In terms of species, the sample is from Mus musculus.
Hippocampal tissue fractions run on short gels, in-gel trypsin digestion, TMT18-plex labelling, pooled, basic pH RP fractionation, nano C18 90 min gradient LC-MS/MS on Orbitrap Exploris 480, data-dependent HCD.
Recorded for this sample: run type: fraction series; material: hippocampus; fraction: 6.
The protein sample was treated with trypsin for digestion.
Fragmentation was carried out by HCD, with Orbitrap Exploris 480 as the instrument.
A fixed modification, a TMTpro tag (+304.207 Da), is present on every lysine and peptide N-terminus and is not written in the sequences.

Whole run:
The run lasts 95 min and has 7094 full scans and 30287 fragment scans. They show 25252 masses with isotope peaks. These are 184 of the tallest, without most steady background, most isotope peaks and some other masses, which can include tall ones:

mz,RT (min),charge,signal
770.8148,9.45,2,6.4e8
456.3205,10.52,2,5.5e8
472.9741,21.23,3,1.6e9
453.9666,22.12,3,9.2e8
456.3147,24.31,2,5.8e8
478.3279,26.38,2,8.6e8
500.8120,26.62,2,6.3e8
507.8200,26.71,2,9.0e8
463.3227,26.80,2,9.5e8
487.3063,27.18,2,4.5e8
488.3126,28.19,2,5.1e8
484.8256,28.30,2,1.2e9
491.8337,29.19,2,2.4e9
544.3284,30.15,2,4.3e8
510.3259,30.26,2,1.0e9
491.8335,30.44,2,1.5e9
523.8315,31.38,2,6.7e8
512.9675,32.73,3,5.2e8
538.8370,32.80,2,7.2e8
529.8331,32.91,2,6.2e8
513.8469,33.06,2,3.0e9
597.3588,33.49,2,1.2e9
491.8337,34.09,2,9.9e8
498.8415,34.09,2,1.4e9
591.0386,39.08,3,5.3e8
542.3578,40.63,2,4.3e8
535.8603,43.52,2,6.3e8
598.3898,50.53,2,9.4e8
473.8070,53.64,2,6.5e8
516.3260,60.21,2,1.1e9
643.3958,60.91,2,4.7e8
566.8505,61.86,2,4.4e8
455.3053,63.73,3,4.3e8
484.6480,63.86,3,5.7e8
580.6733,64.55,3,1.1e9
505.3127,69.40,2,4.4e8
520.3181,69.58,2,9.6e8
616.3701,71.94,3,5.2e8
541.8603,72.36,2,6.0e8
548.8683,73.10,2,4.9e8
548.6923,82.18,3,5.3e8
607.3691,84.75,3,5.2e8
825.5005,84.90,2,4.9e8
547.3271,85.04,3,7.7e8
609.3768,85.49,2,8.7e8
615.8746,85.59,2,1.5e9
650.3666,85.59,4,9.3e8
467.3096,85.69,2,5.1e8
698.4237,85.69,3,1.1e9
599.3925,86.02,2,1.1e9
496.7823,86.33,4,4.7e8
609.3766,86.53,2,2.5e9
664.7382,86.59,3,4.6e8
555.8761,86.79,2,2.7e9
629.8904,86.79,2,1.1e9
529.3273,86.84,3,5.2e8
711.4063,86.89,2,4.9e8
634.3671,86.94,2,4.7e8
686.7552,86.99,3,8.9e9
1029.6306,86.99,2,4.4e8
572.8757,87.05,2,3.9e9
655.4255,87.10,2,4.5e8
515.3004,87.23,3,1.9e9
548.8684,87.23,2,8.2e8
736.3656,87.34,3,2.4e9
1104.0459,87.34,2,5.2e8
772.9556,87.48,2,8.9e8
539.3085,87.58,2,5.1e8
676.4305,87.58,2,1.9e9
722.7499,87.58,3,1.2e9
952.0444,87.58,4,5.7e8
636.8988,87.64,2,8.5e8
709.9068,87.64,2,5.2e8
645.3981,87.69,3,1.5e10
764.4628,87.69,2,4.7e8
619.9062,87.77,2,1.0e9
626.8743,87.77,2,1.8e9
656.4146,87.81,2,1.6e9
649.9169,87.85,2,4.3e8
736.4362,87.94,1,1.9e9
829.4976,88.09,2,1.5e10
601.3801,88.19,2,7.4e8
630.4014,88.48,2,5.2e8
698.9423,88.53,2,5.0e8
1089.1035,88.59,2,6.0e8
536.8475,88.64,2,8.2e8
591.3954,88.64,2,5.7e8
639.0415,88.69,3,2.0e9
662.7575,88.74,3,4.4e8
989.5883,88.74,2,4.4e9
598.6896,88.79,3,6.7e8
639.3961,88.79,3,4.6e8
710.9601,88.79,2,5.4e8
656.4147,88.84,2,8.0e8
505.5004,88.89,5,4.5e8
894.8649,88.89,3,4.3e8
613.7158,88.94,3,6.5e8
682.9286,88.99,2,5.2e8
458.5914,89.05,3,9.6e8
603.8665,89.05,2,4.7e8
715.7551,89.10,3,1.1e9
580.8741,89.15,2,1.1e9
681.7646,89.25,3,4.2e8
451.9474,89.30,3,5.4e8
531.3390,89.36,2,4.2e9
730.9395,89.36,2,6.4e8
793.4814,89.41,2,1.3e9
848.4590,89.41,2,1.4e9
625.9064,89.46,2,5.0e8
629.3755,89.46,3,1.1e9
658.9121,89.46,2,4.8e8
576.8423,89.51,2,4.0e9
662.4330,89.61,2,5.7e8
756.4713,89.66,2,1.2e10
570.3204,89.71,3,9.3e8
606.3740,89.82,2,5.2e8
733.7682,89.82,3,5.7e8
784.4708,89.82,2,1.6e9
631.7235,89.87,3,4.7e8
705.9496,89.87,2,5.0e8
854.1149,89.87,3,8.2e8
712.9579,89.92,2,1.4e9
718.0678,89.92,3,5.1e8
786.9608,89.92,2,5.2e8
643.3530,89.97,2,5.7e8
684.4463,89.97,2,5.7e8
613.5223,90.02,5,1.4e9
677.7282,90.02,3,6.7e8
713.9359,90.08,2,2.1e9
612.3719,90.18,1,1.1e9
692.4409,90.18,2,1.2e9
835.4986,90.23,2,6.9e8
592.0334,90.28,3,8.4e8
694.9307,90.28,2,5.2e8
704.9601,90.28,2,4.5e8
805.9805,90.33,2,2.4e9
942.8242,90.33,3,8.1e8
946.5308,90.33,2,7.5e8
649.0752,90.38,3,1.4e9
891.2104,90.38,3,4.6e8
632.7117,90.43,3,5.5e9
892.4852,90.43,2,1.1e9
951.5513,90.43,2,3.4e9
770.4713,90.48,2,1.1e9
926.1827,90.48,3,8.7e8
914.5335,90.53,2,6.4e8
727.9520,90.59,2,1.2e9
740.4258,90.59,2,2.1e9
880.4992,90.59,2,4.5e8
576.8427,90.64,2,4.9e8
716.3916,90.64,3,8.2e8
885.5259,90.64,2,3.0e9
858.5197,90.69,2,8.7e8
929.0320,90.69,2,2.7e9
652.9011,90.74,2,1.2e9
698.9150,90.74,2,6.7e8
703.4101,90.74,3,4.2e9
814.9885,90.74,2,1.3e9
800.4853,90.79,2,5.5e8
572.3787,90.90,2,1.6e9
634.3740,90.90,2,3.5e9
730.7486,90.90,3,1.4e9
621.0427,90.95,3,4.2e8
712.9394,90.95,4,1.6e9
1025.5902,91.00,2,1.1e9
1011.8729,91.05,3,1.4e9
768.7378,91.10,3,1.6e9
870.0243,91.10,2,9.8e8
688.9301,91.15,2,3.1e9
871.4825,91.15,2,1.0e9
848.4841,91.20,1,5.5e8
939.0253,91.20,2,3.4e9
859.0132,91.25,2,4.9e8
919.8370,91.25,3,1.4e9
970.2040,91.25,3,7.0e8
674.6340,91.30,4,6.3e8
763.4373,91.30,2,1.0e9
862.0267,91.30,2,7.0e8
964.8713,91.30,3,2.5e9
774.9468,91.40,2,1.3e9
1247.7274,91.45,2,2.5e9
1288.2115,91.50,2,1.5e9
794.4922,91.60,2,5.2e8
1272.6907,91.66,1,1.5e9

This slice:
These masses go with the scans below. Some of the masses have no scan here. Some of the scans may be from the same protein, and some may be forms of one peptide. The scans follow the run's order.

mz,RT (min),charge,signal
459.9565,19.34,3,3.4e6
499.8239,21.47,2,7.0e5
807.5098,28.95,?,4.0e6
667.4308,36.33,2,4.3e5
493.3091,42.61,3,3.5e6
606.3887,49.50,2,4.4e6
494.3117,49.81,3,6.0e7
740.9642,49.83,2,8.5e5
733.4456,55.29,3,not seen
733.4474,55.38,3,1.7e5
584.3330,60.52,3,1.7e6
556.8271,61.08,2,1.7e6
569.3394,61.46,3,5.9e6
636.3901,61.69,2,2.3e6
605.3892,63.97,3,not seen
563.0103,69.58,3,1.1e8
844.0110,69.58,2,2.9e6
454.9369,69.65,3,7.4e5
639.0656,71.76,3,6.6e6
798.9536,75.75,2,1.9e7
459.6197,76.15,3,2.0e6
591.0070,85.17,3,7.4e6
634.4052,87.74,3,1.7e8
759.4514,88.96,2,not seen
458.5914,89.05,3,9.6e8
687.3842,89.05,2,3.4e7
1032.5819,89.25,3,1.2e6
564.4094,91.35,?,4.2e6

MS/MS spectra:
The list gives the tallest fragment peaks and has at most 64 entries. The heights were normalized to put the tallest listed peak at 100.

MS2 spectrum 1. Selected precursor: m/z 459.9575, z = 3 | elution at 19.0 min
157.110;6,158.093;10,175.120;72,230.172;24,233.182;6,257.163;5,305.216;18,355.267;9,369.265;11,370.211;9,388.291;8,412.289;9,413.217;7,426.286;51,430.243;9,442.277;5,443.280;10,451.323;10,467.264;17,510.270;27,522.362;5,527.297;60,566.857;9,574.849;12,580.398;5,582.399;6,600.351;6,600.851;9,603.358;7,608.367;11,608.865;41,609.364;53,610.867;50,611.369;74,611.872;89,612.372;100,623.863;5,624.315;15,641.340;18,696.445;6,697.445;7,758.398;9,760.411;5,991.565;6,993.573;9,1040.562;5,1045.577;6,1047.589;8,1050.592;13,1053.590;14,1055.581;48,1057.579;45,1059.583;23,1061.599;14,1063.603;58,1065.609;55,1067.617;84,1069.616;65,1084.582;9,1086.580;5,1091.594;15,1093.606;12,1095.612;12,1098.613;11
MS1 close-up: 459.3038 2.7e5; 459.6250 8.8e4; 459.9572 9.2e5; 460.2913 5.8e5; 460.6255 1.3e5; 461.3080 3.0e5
Leading candidate: KNPPSAR [almost certain, 98%]
Protein: Microtubule-associated protein RP/EB family member 3 (Mapre3, Q6PER3)
Identified fragments: 175.120 [y1+]; 430.243 [y4+]; 527.297 [y5+]; 641.340 [y6+]; 369.265 [b1++]; 426.286 [b2++]; 566.857 [b5++]; 157.110 [y1-H2O+]; 158.093 [y1-NH3+]; 413.217 [y4-NH3+]; 510.270 [y5-NH3+]; 624.315 [y6-NH3+]; 305.216 [cleaved tag]

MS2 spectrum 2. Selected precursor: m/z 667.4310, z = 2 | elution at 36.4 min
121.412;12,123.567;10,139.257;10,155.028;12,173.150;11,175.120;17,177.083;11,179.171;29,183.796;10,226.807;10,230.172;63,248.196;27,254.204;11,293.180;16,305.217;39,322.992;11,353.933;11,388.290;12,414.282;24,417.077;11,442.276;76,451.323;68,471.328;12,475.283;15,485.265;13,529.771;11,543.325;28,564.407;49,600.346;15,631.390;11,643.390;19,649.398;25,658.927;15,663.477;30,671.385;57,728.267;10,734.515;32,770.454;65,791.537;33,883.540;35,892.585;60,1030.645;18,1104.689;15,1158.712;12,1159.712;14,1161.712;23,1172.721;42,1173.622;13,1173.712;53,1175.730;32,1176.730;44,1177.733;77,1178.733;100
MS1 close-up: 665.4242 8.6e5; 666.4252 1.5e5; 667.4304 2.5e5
Leading candidate: HTGAVLK [almost certain, 99%]
Protein: Dolichyl-diphosphooligosaccharide--protein glycosyltransferase subunit 1 (Rpn1, Q91YQ5)
Identified fragments: 451.323 [y1+]; 564.407 [y2+]; 663.477 [y3+]; 734.515 [y4+]; 791.537 [y5+]; 892.585 [y6+]; 442.276 [b1+]; 543.325 [b2+]; 600.346 [b3+]; 671.385 [b4+]; 770.454 [b5+]; 883.540 [b6+]; 414.282 [a1+]; 643.390 [a4+]; 305.217 [cleaved tag]

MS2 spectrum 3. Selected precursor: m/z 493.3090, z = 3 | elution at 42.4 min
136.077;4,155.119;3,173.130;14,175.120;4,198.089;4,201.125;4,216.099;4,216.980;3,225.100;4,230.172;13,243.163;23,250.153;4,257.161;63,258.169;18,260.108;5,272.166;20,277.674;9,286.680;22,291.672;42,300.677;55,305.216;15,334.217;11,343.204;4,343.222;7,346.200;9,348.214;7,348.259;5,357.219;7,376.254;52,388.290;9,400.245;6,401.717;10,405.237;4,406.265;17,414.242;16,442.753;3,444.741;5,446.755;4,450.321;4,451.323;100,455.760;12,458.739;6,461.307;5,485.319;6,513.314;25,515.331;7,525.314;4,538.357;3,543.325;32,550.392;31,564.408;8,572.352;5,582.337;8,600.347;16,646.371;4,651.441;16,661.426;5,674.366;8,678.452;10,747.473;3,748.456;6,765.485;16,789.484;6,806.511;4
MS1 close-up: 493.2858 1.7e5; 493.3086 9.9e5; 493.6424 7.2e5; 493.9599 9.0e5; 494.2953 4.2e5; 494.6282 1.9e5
Leading candidate: AHSLNTVK [almost certain, 99%]
Protein: A-kinase anchor protein 10, mitochondrial (Akap10, O88845)
Identified fragments: 451.323 [y1+]; 550.392 [y2+]; 651.441 [y3+]; 765.485 [y4+]; 376.254 [b1+]; 513.314 [b2+]; 257.161 [b2++]; 600.347 [b3+]; 300.677 [b3++]; 357.219 [b4++]; 414.242 [b5++]; 747.473 [y4-H2O+]; 748.456 [y4-NH3+]; 543.325 [y7-NH3++]; 582.337 [b3-H2O+]; 291.672 [b3-H2O++]; 348.214 [b4-H2O++]; 405.237 [b5-H2O++]; 455.760 [b6-H2O++]; 348.259 [a1+]; 485.319 [a2+]; 572.352 [a3+]; 173.130 [int SL-CO]; 198.089 [int NT-H2O]; 201.125 [int SL]; 216.099 [int NT]; 225.100 [int HS]; 305.216 [cleaved tag]

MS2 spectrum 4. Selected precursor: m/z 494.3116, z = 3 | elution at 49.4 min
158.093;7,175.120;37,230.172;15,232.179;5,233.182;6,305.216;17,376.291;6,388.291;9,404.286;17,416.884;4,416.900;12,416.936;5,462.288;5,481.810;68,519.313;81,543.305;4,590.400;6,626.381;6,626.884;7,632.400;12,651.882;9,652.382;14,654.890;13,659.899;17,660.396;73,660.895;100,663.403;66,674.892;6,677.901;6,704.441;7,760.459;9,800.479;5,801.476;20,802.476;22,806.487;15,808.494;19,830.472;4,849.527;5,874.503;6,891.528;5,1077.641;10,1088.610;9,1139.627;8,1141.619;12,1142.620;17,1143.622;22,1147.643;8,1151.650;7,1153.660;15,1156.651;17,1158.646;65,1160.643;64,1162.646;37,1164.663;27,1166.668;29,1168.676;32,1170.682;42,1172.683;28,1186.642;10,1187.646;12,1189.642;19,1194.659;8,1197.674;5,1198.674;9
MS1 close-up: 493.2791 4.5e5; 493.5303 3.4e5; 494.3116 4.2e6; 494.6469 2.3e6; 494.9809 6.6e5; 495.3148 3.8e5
Leading candidate: VDIQNKR [almost certain, 99%]
Protein: Transcriptional activator protein Pur-alpha (Pura, P42669)
Identified fragments: 175.120 [y1+]; 849.527 [y4+]; 481.810 [y5++]; 1077.641 [y6+]; 404.286 [b1+]; 519.313 [b2+]; 632.400 [b3+]; 760.459 [b4+]; 874.503 [b5+]; 158.093 [y1-NH3+]; 590.400 [y2-NH3+]; 704.441 [y3-NH3+]; 376.291 [a1+]; 305.216 [cleaved tag]

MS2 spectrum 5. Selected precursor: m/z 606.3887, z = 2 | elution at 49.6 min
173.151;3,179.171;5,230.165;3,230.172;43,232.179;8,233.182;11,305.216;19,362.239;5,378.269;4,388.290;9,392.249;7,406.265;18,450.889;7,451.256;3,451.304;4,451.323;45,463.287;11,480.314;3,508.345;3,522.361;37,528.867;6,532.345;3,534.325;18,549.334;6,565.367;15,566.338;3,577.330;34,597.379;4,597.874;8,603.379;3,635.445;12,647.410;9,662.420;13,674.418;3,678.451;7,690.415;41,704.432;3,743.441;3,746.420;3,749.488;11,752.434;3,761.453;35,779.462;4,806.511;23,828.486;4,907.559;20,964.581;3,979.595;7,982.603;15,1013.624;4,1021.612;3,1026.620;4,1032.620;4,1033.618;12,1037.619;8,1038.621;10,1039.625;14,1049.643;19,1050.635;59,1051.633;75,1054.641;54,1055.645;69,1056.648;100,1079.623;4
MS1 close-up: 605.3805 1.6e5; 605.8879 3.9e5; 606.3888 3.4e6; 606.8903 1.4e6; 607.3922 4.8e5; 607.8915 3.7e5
Leading candidate: SAAIGGK [almost certain, 99%]
Protein: Neuron navigator 3 (Nav3, Q80TN7)
Identified fragments: 451.323 [y1+]; 508.345 [y2+]; 565.367 [y3+]; 678.451 [y4+]; 749.488 [y5+]; 392.249 [b1+]; 463.287 [b2+]; 534.325 [b3+]; 647.410 [b4+]; 704.432 [b5+]; 761.453 [b6+]; 743.441 [b6-H2O+]; 597.379 [prec-H2O++]; 597.874 [prec-NH3++]; 305.216 [cleaved tag]

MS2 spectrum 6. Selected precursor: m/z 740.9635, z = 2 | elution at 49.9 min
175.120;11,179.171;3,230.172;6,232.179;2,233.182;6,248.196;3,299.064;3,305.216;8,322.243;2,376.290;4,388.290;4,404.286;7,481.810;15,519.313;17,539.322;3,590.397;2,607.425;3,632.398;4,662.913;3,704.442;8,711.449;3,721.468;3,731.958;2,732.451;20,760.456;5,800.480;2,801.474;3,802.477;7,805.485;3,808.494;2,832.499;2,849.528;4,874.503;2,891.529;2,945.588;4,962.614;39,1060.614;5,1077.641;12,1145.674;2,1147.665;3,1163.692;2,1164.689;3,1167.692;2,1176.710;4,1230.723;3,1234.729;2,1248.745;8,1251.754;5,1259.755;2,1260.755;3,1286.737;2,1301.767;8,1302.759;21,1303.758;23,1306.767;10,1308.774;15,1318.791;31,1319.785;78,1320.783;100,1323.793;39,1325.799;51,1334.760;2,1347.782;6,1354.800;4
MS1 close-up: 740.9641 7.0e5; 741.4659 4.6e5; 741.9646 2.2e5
Same neutral mass as scan 4, at another charge and at about the same time. Recurring here: that scan's b2+, b3+, b4+, b5+, y1+, y4+, y5++ and y6+.
Leading candidate: VDIQNKR [almost certain, 99%]
Protein: Transcriptional activator protein Pur-alpha (Pura, P42669)
Identified fragments: 175.120 [y1+]; 607.425 [y2+]; 721.468 [y3+]; 849.528 [y4+]; 962.614 [y5+]; 481.810 [y5++]; 1077.641 [y6+]; 539.322 [y6++]; 404.286 [b1+]; 519.313 [b2+]; 632.398 [b3+]; 760.456 [b4+]; 874.503 [b5+]; 590.397 [y2-NH3+]; 704.442 [y3-NH3+]; 832.499 [y4-NH3+]; 945.588 [y5-NH3+]; 1060.614 [y6-NH3+]; 376.290 [a1+]; 731.958 [prec-H2O++]; 732.451 [prec-NH3++]; 305.216 [cleaved tag]

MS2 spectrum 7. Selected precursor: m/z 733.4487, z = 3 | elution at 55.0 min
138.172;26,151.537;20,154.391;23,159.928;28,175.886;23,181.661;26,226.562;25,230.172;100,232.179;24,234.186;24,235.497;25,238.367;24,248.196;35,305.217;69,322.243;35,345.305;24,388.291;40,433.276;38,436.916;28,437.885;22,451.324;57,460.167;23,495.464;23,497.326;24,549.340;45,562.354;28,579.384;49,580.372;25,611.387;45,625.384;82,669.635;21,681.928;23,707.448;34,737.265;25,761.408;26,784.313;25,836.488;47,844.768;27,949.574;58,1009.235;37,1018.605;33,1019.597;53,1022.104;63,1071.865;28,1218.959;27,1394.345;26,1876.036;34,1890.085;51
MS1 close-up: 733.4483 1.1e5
Leading candidate: QKQQQLEQQK [almost certain, 99%]
Protein: Solute carrier family 22 member 6 (Slc22a6, Q8VC69)
Identified fragments: 451.324 [y1+]; 579.384 [y2+]; 707.448 [y3+]; 836.488 [y4+]; 949.574 [y5+]; 433.276 [b1+]; 497.326 [b3++]; 625.384 [b5++]; 681.928 [b6++]; 562.354 [y2-NH3+]; 305.217 [cleaved tag]

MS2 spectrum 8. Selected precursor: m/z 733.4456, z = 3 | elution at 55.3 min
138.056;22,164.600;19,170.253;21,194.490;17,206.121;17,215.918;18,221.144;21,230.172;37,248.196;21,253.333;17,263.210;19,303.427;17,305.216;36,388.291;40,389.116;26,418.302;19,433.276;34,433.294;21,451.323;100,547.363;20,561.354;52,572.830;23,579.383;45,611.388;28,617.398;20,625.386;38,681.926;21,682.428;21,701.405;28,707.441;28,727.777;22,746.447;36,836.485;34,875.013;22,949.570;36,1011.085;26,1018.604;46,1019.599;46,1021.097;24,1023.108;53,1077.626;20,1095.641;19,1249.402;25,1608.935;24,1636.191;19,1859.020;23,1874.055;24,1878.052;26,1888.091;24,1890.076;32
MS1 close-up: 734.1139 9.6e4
Same precursor as scan 7 and at about the same time. Shared peaks include scan 7's b1+, b5++, b6++, y1+, y2+, y3+, y4+ and y5+.
Leading candidate: QKQQQLEQQK [almost certain, 99%]
Protein: Solute carrier family 22 member 6 (Slc22a6, Q8VC69)
Identified fragments: 451.323 [y1+]; 579.383 [y2+]; 707.441 [y3+]; 836.485 [y4+]; 949.570 [y5+]; 1077.626 [y6+]; 433.276 [b1+]; 433.294 [b2++]; 561.354 [b4++]; 625.386 [b5++]; 681.926 [b6++]; 746.447 [b7++]; 875.013 [y9-NH3++]; 727.777 [prec-NH3+++]; 305.216 [cleaved tag]; 682.428 [b6++ isotope]

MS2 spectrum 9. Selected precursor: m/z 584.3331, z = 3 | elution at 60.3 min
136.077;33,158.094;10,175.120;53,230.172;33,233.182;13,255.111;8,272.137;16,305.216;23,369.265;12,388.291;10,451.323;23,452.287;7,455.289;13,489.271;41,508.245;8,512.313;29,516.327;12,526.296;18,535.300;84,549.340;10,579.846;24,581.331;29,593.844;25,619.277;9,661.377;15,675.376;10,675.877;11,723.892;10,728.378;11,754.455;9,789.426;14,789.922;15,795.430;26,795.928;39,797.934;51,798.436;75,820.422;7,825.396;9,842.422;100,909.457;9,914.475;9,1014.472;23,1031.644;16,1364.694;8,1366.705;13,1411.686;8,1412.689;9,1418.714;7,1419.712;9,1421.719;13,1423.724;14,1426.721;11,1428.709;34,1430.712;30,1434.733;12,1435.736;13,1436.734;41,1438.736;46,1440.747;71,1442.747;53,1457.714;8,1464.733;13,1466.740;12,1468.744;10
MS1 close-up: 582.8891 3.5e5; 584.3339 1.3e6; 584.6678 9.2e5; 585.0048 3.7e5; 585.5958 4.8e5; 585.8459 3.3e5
Leading candidate: KGDNYYLNR [almost certain, 99%]
Protein: Phenylalanine--tRNA ligase, mitochondrial (Fars2, Q99M01)
Identified fragments: 175.120 [y1+]; 728.378 [y5+]; 842.422 [y6+]; 1014.472 [y8+]; 369.265 [b1++]; 455.289 [b3++]; 512.313 [b4++]; 593.844 [b5++]; 675.376 [b6++]; 158.094 [y1-NH3+]; 272.137 [y2-NH3+]; 825.396 [y6-NH3+]; 136.077 [imm(Y)]; 305.216 [cleaved tag]; 675.877 [b6++ isotope]

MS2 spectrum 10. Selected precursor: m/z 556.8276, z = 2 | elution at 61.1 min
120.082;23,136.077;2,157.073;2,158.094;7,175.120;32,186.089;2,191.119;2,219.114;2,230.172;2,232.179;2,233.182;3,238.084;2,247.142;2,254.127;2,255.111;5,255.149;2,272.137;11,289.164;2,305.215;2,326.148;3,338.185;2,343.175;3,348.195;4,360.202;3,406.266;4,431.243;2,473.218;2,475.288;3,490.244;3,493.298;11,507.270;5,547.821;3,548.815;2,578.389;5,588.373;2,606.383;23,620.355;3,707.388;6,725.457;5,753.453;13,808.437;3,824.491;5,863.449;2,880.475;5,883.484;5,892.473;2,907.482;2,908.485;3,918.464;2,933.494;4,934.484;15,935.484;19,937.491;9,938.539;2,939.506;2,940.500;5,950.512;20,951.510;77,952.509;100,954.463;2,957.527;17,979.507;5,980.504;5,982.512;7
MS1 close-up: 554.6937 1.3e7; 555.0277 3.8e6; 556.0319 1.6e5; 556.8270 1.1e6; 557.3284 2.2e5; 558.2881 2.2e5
Leading candidate: TSLFANR [almost certain, 99%]
Protein: Arf-GAP with GTPase, ANK repeat and PH domain-containing protein 2 (Agap2, Q3UHD9)
Identified fragments: 175.120 [y1+]; 289.164 [y2+]; 360.202 [y3+]; 507.270 [y4+]; 620.355 [y5+]; 707.388 [y6+]; 406.266 [b1+]; 493.298 [b2+]; 606.383 [b3+]; 753.453 [b4+]; 824.491 [b5+]; 938.539 [b6+]; 158.094 [y1-NH3+]; 272.137 [y2-NH3+]; 343.175 [y3-NH3+]; 490.244 [y4-NH3+]; 475.288 [b2-H2O+]; 588.373 [b3-H2O+]; 578.389 [a3+]; 725.457 [a4+]; 547.821 [prec-H2O++]; 348.195 [int SLF]; 120.082 [imm(F)]; 305.215 [cleaved tag]

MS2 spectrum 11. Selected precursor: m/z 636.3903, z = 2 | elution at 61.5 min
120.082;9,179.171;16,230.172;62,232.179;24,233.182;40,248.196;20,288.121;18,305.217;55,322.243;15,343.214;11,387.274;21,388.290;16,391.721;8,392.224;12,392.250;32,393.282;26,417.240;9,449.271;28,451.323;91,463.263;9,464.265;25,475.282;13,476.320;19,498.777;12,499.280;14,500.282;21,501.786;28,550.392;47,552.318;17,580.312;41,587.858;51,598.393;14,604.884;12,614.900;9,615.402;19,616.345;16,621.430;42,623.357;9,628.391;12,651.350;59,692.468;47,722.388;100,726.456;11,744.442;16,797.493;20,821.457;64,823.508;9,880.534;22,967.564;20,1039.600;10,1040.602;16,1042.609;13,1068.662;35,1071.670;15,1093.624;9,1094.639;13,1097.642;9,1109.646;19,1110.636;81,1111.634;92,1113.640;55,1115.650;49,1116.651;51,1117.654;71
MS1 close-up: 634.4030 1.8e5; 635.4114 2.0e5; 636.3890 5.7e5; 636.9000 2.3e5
Leading candidate: SGMAAVK [almost certain, 99%]
Protein: DnaJ homolog subfamily C member 10 (Dnajc10, Q9DC23)
Identified fragments: 451.323 [y1+]; 550.392 [y2+]; 621.430 [y3+]; 692.468 [y4+]; 823.508 [y5+]; 880.534 [y6+]; 392.250 [b1+]; 449.271 [b2+]; 580.312 [b3+]; 651.350 [b4+]; 722.388 [b5+]; 821.457 [b6+]; 552.318 [a3+]; 623.357 [a4+]; 305.217 [cleaved tag]

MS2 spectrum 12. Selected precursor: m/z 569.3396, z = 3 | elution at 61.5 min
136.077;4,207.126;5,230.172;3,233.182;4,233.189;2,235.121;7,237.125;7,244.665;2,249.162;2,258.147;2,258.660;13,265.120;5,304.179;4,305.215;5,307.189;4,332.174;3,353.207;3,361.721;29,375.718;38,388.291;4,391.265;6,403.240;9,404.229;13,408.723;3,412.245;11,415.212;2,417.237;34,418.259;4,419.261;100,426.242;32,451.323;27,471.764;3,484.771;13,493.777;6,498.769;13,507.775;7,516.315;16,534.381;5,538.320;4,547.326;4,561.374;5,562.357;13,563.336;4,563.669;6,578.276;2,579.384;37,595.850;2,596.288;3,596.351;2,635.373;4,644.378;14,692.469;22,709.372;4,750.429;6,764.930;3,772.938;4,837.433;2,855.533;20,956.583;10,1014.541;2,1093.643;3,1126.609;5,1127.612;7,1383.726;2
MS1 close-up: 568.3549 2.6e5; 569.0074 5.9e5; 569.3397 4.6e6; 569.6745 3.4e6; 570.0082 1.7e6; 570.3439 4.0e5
Leading candidate: NPPHTYIQK [almost certain, 99%]
Protein: Formin-like protein 2 (Fmnl2, A2APV2) (or a close relative)
Identified fragments: 451.323 [y1+]; 579.384 [y2+]; 692.469 [y3+]; 855.533 [y4+]; 956.583 [y5+]; 1093.643 [y6+]; 547.326 [y6++]; 595.850 [y7++]; 644.378 [y8++]; 419.261 [b1+]; 516.315 [b2+]; 750.429 [b4+]; 375.718 [b4++]; 426.242 [b5++]; 1014.541 [b6+]; 507.775 [b6++]; 561.374 [y2-H2O+]; 562.357 [y2-NH3+]; 538.320 [y6-H2O++]; 635.373 [y8-H2O++]; 417.237 [b5-H2O++]; 498.769 [b6-H2O++]; 391.265 [a1+]; 563.336 [prec-H2O+++]; 563.669 [prec-NH3+++]; 207.126 [int PH-CO]; 235.121 [int PH]; 237.125 [int TY-CO]; 265.120 [int TY]; 332.174 [int PPH]; 596.288 [int PPHTY]; 709.372 [int PPHTYI]; 136.077 [imm(Y)]; 305.215 [cleaved tag]; 596.351 [y7++ isotope]

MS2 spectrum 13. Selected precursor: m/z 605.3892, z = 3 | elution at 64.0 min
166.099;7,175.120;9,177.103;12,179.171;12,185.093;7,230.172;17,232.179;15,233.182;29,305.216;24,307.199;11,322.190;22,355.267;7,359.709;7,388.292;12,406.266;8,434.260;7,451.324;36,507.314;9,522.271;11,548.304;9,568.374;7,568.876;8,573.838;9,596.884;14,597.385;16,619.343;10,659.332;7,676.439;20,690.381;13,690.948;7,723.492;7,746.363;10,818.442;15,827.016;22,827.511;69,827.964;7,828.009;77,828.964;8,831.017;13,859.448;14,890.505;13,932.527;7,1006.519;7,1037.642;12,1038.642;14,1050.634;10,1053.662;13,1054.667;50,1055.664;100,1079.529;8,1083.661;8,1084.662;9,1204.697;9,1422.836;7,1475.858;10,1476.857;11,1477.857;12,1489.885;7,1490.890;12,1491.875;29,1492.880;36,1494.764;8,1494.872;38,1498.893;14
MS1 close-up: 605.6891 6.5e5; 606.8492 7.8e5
Leading candidate: ENAAQLKK [highly likely, 90%]
Protein: TBC1 domain family member 10B (Tbc1d10b, Q8BHL3)
Identified fragments: 451.324 [y1+]; 690.948 [y7++]; 434.260 [b1+]; 548.304 [b2+]; 619.343 [b3+]; 690.381 [b4+]; 818.442 [b5+]; 406.266 [a1+]; 305.216 [cleaved tag]

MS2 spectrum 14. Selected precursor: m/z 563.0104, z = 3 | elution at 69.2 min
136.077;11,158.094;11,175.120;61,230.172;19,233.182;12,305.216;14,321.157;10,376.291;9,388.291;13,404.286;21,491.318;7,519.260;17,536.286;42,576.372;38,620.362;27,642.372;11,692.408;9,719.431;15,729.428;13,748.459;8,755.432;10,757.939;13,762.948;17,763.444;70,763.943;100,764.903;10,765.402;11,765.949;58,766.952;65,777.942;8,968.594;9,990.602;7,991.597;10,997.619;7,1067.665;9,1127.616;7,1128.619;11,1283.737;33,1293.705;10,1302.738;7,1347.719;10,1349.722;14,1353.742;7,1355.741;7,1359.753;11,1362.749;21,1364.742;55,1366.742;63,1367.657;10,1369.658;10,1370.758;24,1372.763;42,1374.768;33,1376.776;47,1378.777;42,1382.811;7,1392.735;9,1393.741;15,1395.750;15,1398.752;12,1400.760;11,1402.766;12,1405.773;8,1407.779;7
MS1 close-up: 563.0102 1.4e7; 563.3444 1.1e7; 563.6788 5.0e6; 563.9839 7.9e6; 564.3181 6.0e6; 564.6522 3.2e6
Leading candidate: VSEVKPTYR [almost certain, 99%]
Protein: Transcriptional activator protein Pur-alpha (Pura, P42669)
Identified fragments: 175.120 [y1+]; 536.286 [y4+]; 968.594 [y5+]; 1067.665 [y6+]; 1283.737 [y8+]; 642.372 [y8++]; 404.286 [b1+]; 491.318 [b2+]; 620.362 [b3+]; 719.431 [b4+]; 576.372 [b5++]; 158.094 [y1-NH3+]; 321.157 [y2-NH3+]; 519.260 [y4-NH3+]; 376.291 [a1+]; 748.459 [int SEVK]; 136.077 [imm(Y)]; 305.216 [cleaved tag]

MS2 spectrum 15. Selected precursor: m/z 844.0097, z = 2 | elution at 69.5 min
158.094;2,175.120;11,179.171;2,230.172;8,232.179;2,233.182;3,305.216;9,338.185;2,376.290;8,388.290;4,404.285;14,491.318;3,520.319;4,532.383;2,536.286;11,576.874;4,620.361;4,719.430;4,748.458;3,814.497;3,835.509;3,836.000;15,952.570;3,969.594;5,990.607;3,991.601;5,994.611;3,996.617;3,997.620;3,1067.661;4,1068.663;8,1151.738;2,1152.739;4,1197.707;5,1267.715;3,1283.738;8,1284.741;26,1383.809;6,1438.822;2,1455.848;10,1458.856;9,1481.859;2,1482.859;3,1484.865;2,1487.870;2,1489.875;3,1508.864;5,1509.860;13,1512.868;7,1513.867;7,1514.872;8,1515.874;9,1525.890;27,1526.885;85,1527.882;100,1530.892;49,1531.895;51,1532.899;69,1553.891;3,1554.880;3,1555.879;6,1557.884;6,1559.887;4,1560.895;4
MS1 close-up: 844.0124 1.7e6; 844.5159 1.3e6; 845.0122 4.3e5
The same neutral mass as scan 14, at another charge and at about the same time. The peaks in common include that scan's b1+, b2+, b3+, b4+, y1+, y4+, y6+ and y8+.
Leading candidate: VSEVKPTYR [highly likely, 90%]
Protein: Transcriptional activator protein Pur-alpha (Pura, P42669)
Identified fragments: 175.120 [y1+]; 338.185 [y2+]; 536.286 [y4+]; 1067.661 [y6+]; 1283.738 [y8+]; 404.285 [b1+]; 491.318 [b2+]; 620.361 [b3+]; 719.430 [b4+]; 1151.738 [b5+]; 158.094 [y1-NH3+]; 376.290 [a1+]; 305.216 [cleaved tag]

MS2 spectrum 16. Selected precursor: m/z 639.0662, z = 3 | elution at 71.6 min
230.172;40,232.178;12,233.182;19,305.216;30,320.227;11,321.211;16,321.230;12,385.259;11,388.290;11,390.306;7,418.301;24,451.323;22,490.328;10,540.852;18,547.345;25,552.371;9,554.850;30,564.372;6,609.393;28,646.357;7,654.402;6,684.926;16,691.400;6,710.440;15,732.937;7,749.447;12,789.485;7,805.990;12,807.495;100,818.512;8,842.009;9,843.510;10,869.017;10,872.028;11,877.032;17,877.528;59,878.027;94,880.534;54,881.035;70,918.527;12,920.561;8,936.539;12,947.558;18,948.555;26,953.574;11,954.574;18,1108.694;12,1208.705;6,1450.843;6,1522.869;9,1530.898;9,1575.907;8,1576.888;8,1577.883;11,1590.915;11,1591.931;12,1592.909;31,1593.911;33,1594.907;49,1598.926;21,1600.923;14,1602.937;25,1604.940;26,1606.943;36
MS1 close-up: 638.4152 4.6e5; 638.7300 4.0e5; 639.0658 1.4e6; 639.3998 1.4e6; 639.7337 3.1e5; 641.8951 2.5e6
Leading candidate: LEKEPTGTK [almost certain, 99%]
Protein: PC4 and SFRS1-interacting protein (Psip1, Q99JF8)
Identified fragments: 451.323 [y1+]; 552.371 [y2+]; 609.393 [y3+]; 710.440 [y4+]; 807.495 [y5+]; 936.539 [y6+]; 684.926 [y7++]; 749.447 [y8++]; 418.301 [b1+]; 547.345 [b2+]; 490.328 [b3++]; 1108.694 [b4+]; 554.850 [b4++]; 732.937 [b8++]; 789.485 [y5-H2O+]; 918.527 [y6-H2O+]; 390.306 [a1+]; 691.400 [int EKE]; 305.216 [cleaved tag]

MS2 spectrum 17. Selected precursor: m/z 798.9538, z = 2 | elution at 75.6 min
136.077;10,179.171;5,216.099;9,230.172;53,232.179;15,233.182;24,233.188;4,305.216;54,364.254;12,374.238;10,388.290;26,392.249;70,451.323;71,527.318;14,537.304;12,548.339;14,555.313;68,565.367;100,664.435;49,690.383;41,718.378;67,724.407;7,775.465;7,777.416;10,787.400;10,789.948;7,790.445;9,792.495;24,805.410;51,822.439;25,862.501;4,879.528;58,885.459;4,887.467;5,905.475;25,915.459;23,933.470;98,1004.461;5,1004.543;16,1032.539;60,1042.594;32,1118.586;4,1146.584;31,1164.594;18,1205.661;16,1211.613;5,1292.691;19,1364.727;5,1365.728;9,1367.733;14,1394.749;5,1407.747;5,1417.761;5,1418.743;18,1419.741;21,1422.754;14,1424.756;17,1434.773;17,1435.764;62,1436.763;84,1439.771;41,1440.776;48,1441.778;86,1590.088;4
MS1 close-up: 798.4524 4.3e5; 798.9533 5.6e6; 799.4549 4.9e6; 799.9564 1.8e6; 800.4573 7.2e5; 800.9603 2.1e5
Leading candidate: SYYSQVNK [almost certain, 99%]
Protein: Protein SCAI (Scai, Q8C8N2)
Identified fragments: 451.323 [y1+]; 565.367 [y2+]; 664.435 [y3+]; 792.495 [y4+]; 879.528 [y5+]; 1042.594 [y6+]; 1205.661 [y7+]; 392.249 [b1+]; 555.313 [b2+]; 718.378 [b3+]; 805.410 [b4+]; 933.470 [b5+]; 1032.539 [b6+]; 1146.584 [b7+]; 548.339 [y2-NH3+]; 775.465 [y4-NH3+]; 862.501 [y5-NH3+]; 537.304 [b2-H2O+]; 787.400 [b4-H2O+]; 915.459 [b5-H2O+]; 364.254 [a1+]; 527.318 [a2+]; 690.383 [a3+]; 777.416 [a4+]; 905.475 [a5+]; 1004.543 [a6+]; 1118.586 [a7+]; 789.948 [prec-H2O++]; 790.445 [prec-NH3++]; 216.099 [int SQ]; 136.077 [imm(Y)]; 305.216 [cleaved tag]

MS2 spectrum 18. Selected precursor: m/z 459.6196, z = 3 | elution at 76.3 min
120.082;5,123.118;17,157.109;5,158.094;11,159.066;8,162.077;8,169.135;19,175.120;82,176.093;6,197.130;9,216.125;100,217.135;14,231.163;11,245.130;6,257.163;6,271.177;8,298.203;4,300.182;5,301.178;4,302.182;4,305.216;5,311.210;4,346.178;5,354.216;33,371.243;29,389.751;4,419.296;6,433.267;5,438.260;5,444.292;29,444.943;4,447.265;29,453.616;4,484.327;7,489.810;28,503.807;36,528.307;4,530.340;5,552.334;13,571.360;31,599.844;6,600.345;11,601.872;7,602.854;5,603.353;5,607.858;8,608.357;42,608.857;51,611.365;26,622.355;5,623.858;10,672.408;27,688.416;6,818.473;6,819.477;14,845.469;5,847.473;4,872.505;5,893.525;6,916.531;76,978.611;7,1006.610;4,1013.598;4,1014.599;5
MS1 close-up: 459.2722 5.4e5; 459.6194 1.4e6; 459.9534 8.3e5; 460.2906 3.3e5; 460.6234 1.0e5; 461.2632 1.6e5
Leading candidate: RPFTSIPVR [almost certain, 99%]
Protein: Ras-specific guanine nucleotide-releasing factor 2 (Rasgrf2, P70392)
Identified fragments: 175.120 [y1+]; 371.243 [y3+]; 484.327 [y4+]; 571.360 [y5+]; 672.408 [y6+]; 819.477 [y7+]; 916.531 [y8+]; 231.163 [b1++]; 893.525 [b5+]; 447.265 [b5++]; 1006.610 [b6+]; 503.807 [b6++]; 552.334 [b7++]; 601.872 [b8++]; 157.109 [y1-H2O+]; 158.094 [y1-NH3+]; 257.163 [y2-NH3+]; 354.216 [y3-NH3+]; 271.177 [b2-NH3++]; 688.416 [b3-NH3+]; 438.260 [b5-H2O++]; 978.611 [a6+]; 453.616 [prec-H2O+++]; 169.135 [int PV-CO]; 197.130 [int PV]; 217.135 [int PF-CO]; 245.130 [int PF]; 346.178 [int PFT]; 120.082 [imm(F)]; 305.216 [cleaved tag]

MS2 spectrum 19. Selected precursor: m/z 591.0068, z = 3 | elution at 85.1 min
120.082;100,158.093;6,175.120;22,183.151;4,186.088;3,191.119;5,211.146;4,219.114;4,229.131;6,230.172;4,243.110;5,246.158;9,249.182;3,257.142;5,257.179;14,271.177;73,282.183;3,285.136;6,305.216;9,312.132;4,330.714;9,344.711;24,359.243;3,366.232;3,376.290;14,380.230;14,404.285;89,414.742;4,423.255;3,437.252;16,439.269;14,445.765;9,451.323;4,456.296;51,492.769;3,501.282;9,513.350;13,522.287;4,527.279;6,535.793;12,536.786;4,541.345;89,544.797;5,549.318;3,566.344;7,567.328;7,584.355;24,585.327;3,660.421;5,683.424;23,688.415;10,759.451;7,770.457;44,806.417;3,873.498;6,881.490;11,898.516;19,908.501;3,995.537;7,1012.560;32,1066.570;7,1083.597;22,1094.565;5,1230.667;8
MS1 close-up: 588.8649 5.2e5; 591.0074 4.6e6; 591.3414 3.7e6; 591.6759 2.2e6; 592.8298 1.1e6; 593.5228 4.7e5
Leading candidate: VHFANQSVQPLAR [almost certain, 99%]
Protein: Cilia- and flagella-associated protein 36 (Cfap36, Q8C6E0)
Identified fragments: 175.120 [y1+]; 246.158 [y2+]; 359.243 [y3+]; 456.296 [y4+]; 584.355 [y5+]; 683.424 [y6+]; 770.457 [y7+]; 898.516 [y8+]; 1012.560 [y9+]; 1083.597 [y10+]; 1230.667 [y11+]; 404.285 [b1+]; 541.345 [b2+]; 271.177 [b2++]; 688.415 [b3+]; 344.711 [b3++]; 759.451 [b4+]; 380.230 [b4++]; 873.498 [b5+]; 437.252 [b5++]; 501.282 [b6++]; 544.797 [b7++]; 158.093 [y1-NH3+]; 229.131 [y2-NH3+]; 439.269 [y4-NH3+]; 567.328 [y5-NH3+]; 881.490 [y8-NH3+]; 995.537 [y9-NH3+]; 1066.570 [y10-NH3+]; 492.769 [b6-NH3++]; 535.793 [b7-H2O++]; 376.290 [a1+]; 513.350 [a2+]; 660.421 [a3+]; 585.327 [prec-NH3+++]; 183.151 [int PL-CO]; 186.088 [int AN]; 191.119 [int FA-CO]; 211.146 [int PL]; 219.114 [int FA]; 243.110 [int NQ]; 257.142 [int HF-CO]; 282.183 [int PLA]; 285.136 [int HF]; 120.082 [imm(F)]; 305.216 [cleaved tag]

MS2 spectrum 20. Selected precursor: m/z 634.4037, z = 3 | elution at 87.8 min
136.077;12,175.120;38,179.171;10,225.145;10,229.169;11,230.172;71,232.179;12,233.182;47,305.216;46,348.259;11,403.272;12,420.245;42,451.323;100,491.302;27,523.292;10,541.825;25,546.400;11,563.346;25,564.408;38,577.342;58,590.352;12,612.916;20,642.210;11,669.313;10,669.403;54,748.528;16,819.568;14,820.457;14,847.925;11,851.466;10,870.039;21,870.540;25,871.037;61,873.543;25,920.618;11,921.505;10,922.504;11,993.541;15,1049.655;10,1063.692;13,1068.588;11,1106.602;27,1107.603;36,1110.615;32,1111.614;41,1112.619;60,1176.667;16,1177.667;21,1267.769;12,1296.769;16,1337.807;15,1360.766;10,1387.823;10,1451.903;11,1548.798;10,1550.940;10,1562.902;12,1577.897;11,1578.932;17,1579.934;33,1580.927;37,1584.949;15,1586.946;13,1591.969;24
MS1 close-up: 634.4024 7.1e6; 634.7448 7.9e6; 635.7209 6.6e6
Leading candidate: DKETALAIK [almost certain, 99%]
Protein: Hyccin 2 (Hycc2, Q8C729)
Identified fragments: 451.323 [y1+]; 564.408 [y2+]; 748.528 [y4+]; 819.568 [y5+]; 920.618 [y6+]; 1049.655 [y7+]; 420.245 [b1+]; 491.302 [b3++]; 541.825 [b4++]; 577.342 [b5++]; 1337.807 [b7+]; 669.403 [b7++]; 546.400 [y2-H2O+]; 305.216 [cleaved tag]

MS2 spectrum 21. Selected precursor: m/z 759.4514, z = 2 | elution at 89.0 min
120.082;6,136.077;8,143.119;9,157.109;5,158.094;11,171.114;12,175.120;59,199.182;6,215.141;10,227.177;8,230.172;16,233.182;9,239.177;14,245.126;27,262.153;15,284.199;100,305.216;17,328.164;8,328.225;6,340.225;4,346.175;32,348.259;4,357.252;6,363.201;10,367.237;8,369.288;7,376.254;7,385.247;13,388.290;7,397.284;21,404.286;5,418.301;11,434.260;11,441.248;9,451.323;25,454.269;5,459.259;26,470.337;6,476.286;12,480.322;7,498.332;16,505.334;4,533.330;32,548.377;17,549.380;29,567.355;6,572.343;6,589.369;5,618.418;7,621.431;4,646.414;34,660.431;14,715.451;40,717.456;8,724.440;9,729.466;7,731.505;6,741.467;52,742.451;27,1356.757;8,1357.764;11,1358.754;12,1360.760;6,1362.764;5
Leading candidate: ASFGTEGLK [about even, 55%]
Protein: A-kinase anchor protein 9 (Akap9, Q70FJ1), if the peptide is right
Identified fragments: 451.323 [y1+]; 621.431 [y3+]; 376.254 [b1+]; 348.259 [a1+]; 120.082 [imm(F)]; 305.216 [cleaved tag]

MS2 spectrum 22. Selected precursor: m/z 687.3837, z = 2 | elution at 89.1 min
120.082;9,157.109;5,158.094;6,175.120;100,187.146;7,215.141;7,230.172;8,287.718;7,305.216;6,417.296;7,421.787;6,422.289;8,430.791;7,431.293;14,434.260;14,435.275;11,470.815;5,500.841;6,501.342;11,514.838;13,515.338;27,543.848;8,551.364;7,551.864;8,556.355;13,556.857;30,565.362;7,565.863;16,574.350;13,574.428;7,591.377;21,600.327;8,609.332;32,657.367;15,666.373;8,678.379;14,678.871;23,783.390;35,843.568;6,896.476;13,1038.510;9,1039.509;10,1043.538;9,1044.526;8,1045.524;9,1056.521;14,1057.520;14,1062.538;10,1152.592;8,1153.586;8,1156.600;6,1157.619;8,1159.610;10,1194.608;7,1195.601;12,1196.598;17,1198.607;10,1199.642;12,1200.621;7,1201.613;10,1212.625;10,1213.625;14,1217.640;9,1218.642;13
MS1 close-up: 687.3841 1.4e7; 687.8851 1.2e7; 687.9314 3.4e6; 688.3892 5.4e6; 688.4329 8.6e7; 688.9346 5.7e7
Leading candidate: EFSDIFRR [highly likely, 95%]
Protein: Vesicle-fusing ATPase (Nsf, P46460)
Identified fragments: 175.120 [y1+]; 591.377 [y4+]; 434.260 [b1+]; 783.390 [b4+]; 896.476 [b5+]; 1043.538 [b6+]; 1199.642 [b7+]; 600.327 [b7++]; 157.109 [y1-H2O+]; 158.094 [y1-NH3+]; 574.350 [y4-NH3+]; 678.379 [prec-H2O++]; 678.871 [prec-NH3++]; 120.082 [imm(F)]; 305.216 [cleaved tag]

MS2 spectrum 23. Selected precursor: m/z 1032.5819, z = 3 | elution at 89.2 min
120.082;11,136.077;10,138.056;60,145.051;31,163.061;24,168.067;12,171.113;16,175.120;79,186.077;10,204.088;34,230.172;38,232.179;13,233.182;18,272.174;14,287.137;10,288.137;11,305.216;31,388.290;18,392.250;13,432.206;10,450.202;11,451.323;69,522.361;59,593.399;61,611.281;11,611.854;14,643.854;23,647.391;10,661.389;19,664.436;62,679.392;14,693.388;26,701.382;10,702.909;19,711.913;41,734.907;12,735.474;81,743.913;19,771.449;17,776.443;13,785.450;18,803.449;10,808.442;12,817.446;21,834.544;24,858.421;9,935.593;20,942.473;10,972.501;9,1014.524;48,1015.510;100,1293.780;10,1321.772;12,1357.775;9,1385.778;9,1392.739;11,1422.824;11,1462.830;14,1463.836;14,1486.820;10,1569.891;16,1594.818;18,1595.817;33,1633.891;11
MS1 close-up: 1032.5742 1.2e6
Leading candidate: SM[+15.9949]KEEGVTFPSAGSQTVAAAAK [highly likely, 90%]
Protein: Signal transducing adapter molecule 2 (Stam2, O88811)
Identified fragments: 451.323 [y1+]; 522.361 [y2+]; 593.399 [y3+]; 664.436 [y4+]; 735.474 [y5+]; 834.544 [y6+]; 935.593 [y7+]; 1462.830 [y13+]; 392.250 [b1+]; 643.854 [b6++]; 1385.778 [b7+]; 693.388 [b7++]; 1486.820 [b8+]; 743.913 [b8++]; 1633.891 [b9+]; 817.446 [b9++]; 1321.772 [b7-CH4SO+]; 1422.824 [b8-CH4SO+]; 734.907 [b8-H2O++]; 1569.891 [b9-CH4SO+]; 808.442 [b9-H2O++]; 1357.775 [a7+]; 120.082 [imm(F)]; 305.216 [cleaved tag]; 1463.836 [y13+ isotope]

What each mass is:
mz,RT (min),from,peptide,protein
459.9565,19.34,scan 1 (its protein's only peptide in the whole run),KNPPSAR,Mapre3 (rests on one peptide)
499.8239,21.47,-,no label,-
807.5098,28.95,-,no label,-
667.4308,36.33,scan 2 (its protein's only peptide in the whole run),HTGAVLK,Rpn1 (rests on one peptide)
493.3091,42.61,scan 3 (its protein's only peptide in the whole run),AHSLNTVK,Akap10 (rests on one peptide)
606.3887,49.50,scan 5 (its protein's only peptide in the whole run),SAAIGGK,Nav3 (rests on one peptide)
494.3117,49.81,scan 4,VDIQNKR,Pura
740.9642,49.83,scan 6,VDIQNKR,Pura
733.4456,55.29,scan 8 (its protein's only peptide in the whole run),QKQQQLEQQK,Slc22a6 (rests on one peptide)
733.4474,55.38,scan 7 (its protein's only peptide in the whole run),QKQQQLEQQK,Slc22a6 (rests on one peptide)
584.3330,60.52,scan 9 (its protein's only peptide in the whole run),KGDNYYLNR,Fars2 (rests on one peptide)
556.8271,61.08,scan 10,TSLFANR,Agap2
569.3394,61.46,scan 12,NPPHTYIQK,Fmnl2 (or a close relative)
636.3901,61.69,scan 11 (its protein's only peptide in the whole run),SGMAAVK,Dnajc10 (rests on one peptide)
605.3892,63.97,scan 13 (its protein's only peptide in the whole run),ENAAQLKK,Tbc1d10b (rests on one peptide)
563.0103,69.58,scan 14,VSEVKPTYR,Pura
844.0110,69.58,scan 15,VSEVKPTYR,Pura
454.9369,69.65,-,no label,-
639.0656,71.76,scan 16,LEKEPTGTK,Psip1
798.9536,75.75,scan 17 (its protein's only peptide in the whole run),SYYSQVNK,Scai (rests on one peptide)
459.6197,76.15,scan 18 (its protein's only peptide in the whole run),RPFTSIPVR,Rasgrf2 (rests on one peptide)
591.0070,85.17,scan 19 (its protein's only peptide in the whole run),VHFANQSVQPLAR,Cfap36 (rests on one peptide)
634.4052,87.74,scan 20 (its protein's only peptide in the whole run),DKETALAIK,Hycc2 (rests on one peptide)
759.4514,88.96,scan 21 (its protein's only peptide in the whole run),ASFGTEGLK (uncertain),"Akap9, if the peptide is right (rests on one peptide)"
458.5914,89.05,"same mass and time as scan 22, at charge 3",EFSDIFRR,Nsf
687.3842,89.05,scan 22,EFSDIFRR,Nsf
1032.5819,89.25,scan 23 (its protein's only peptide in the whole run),SM[+15.9949]KEEGVTFPSAGSQTVAAAAK,Stam2 (rests on one peptide)
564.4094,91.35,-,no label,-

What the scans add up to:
- Scans 4, 6, 14 and 15: 2 peptides of Transcriptional activator protein Pur-alpha (Pura, P42669). These scans cover residues 65-71 and 245-253 of its 321 residues.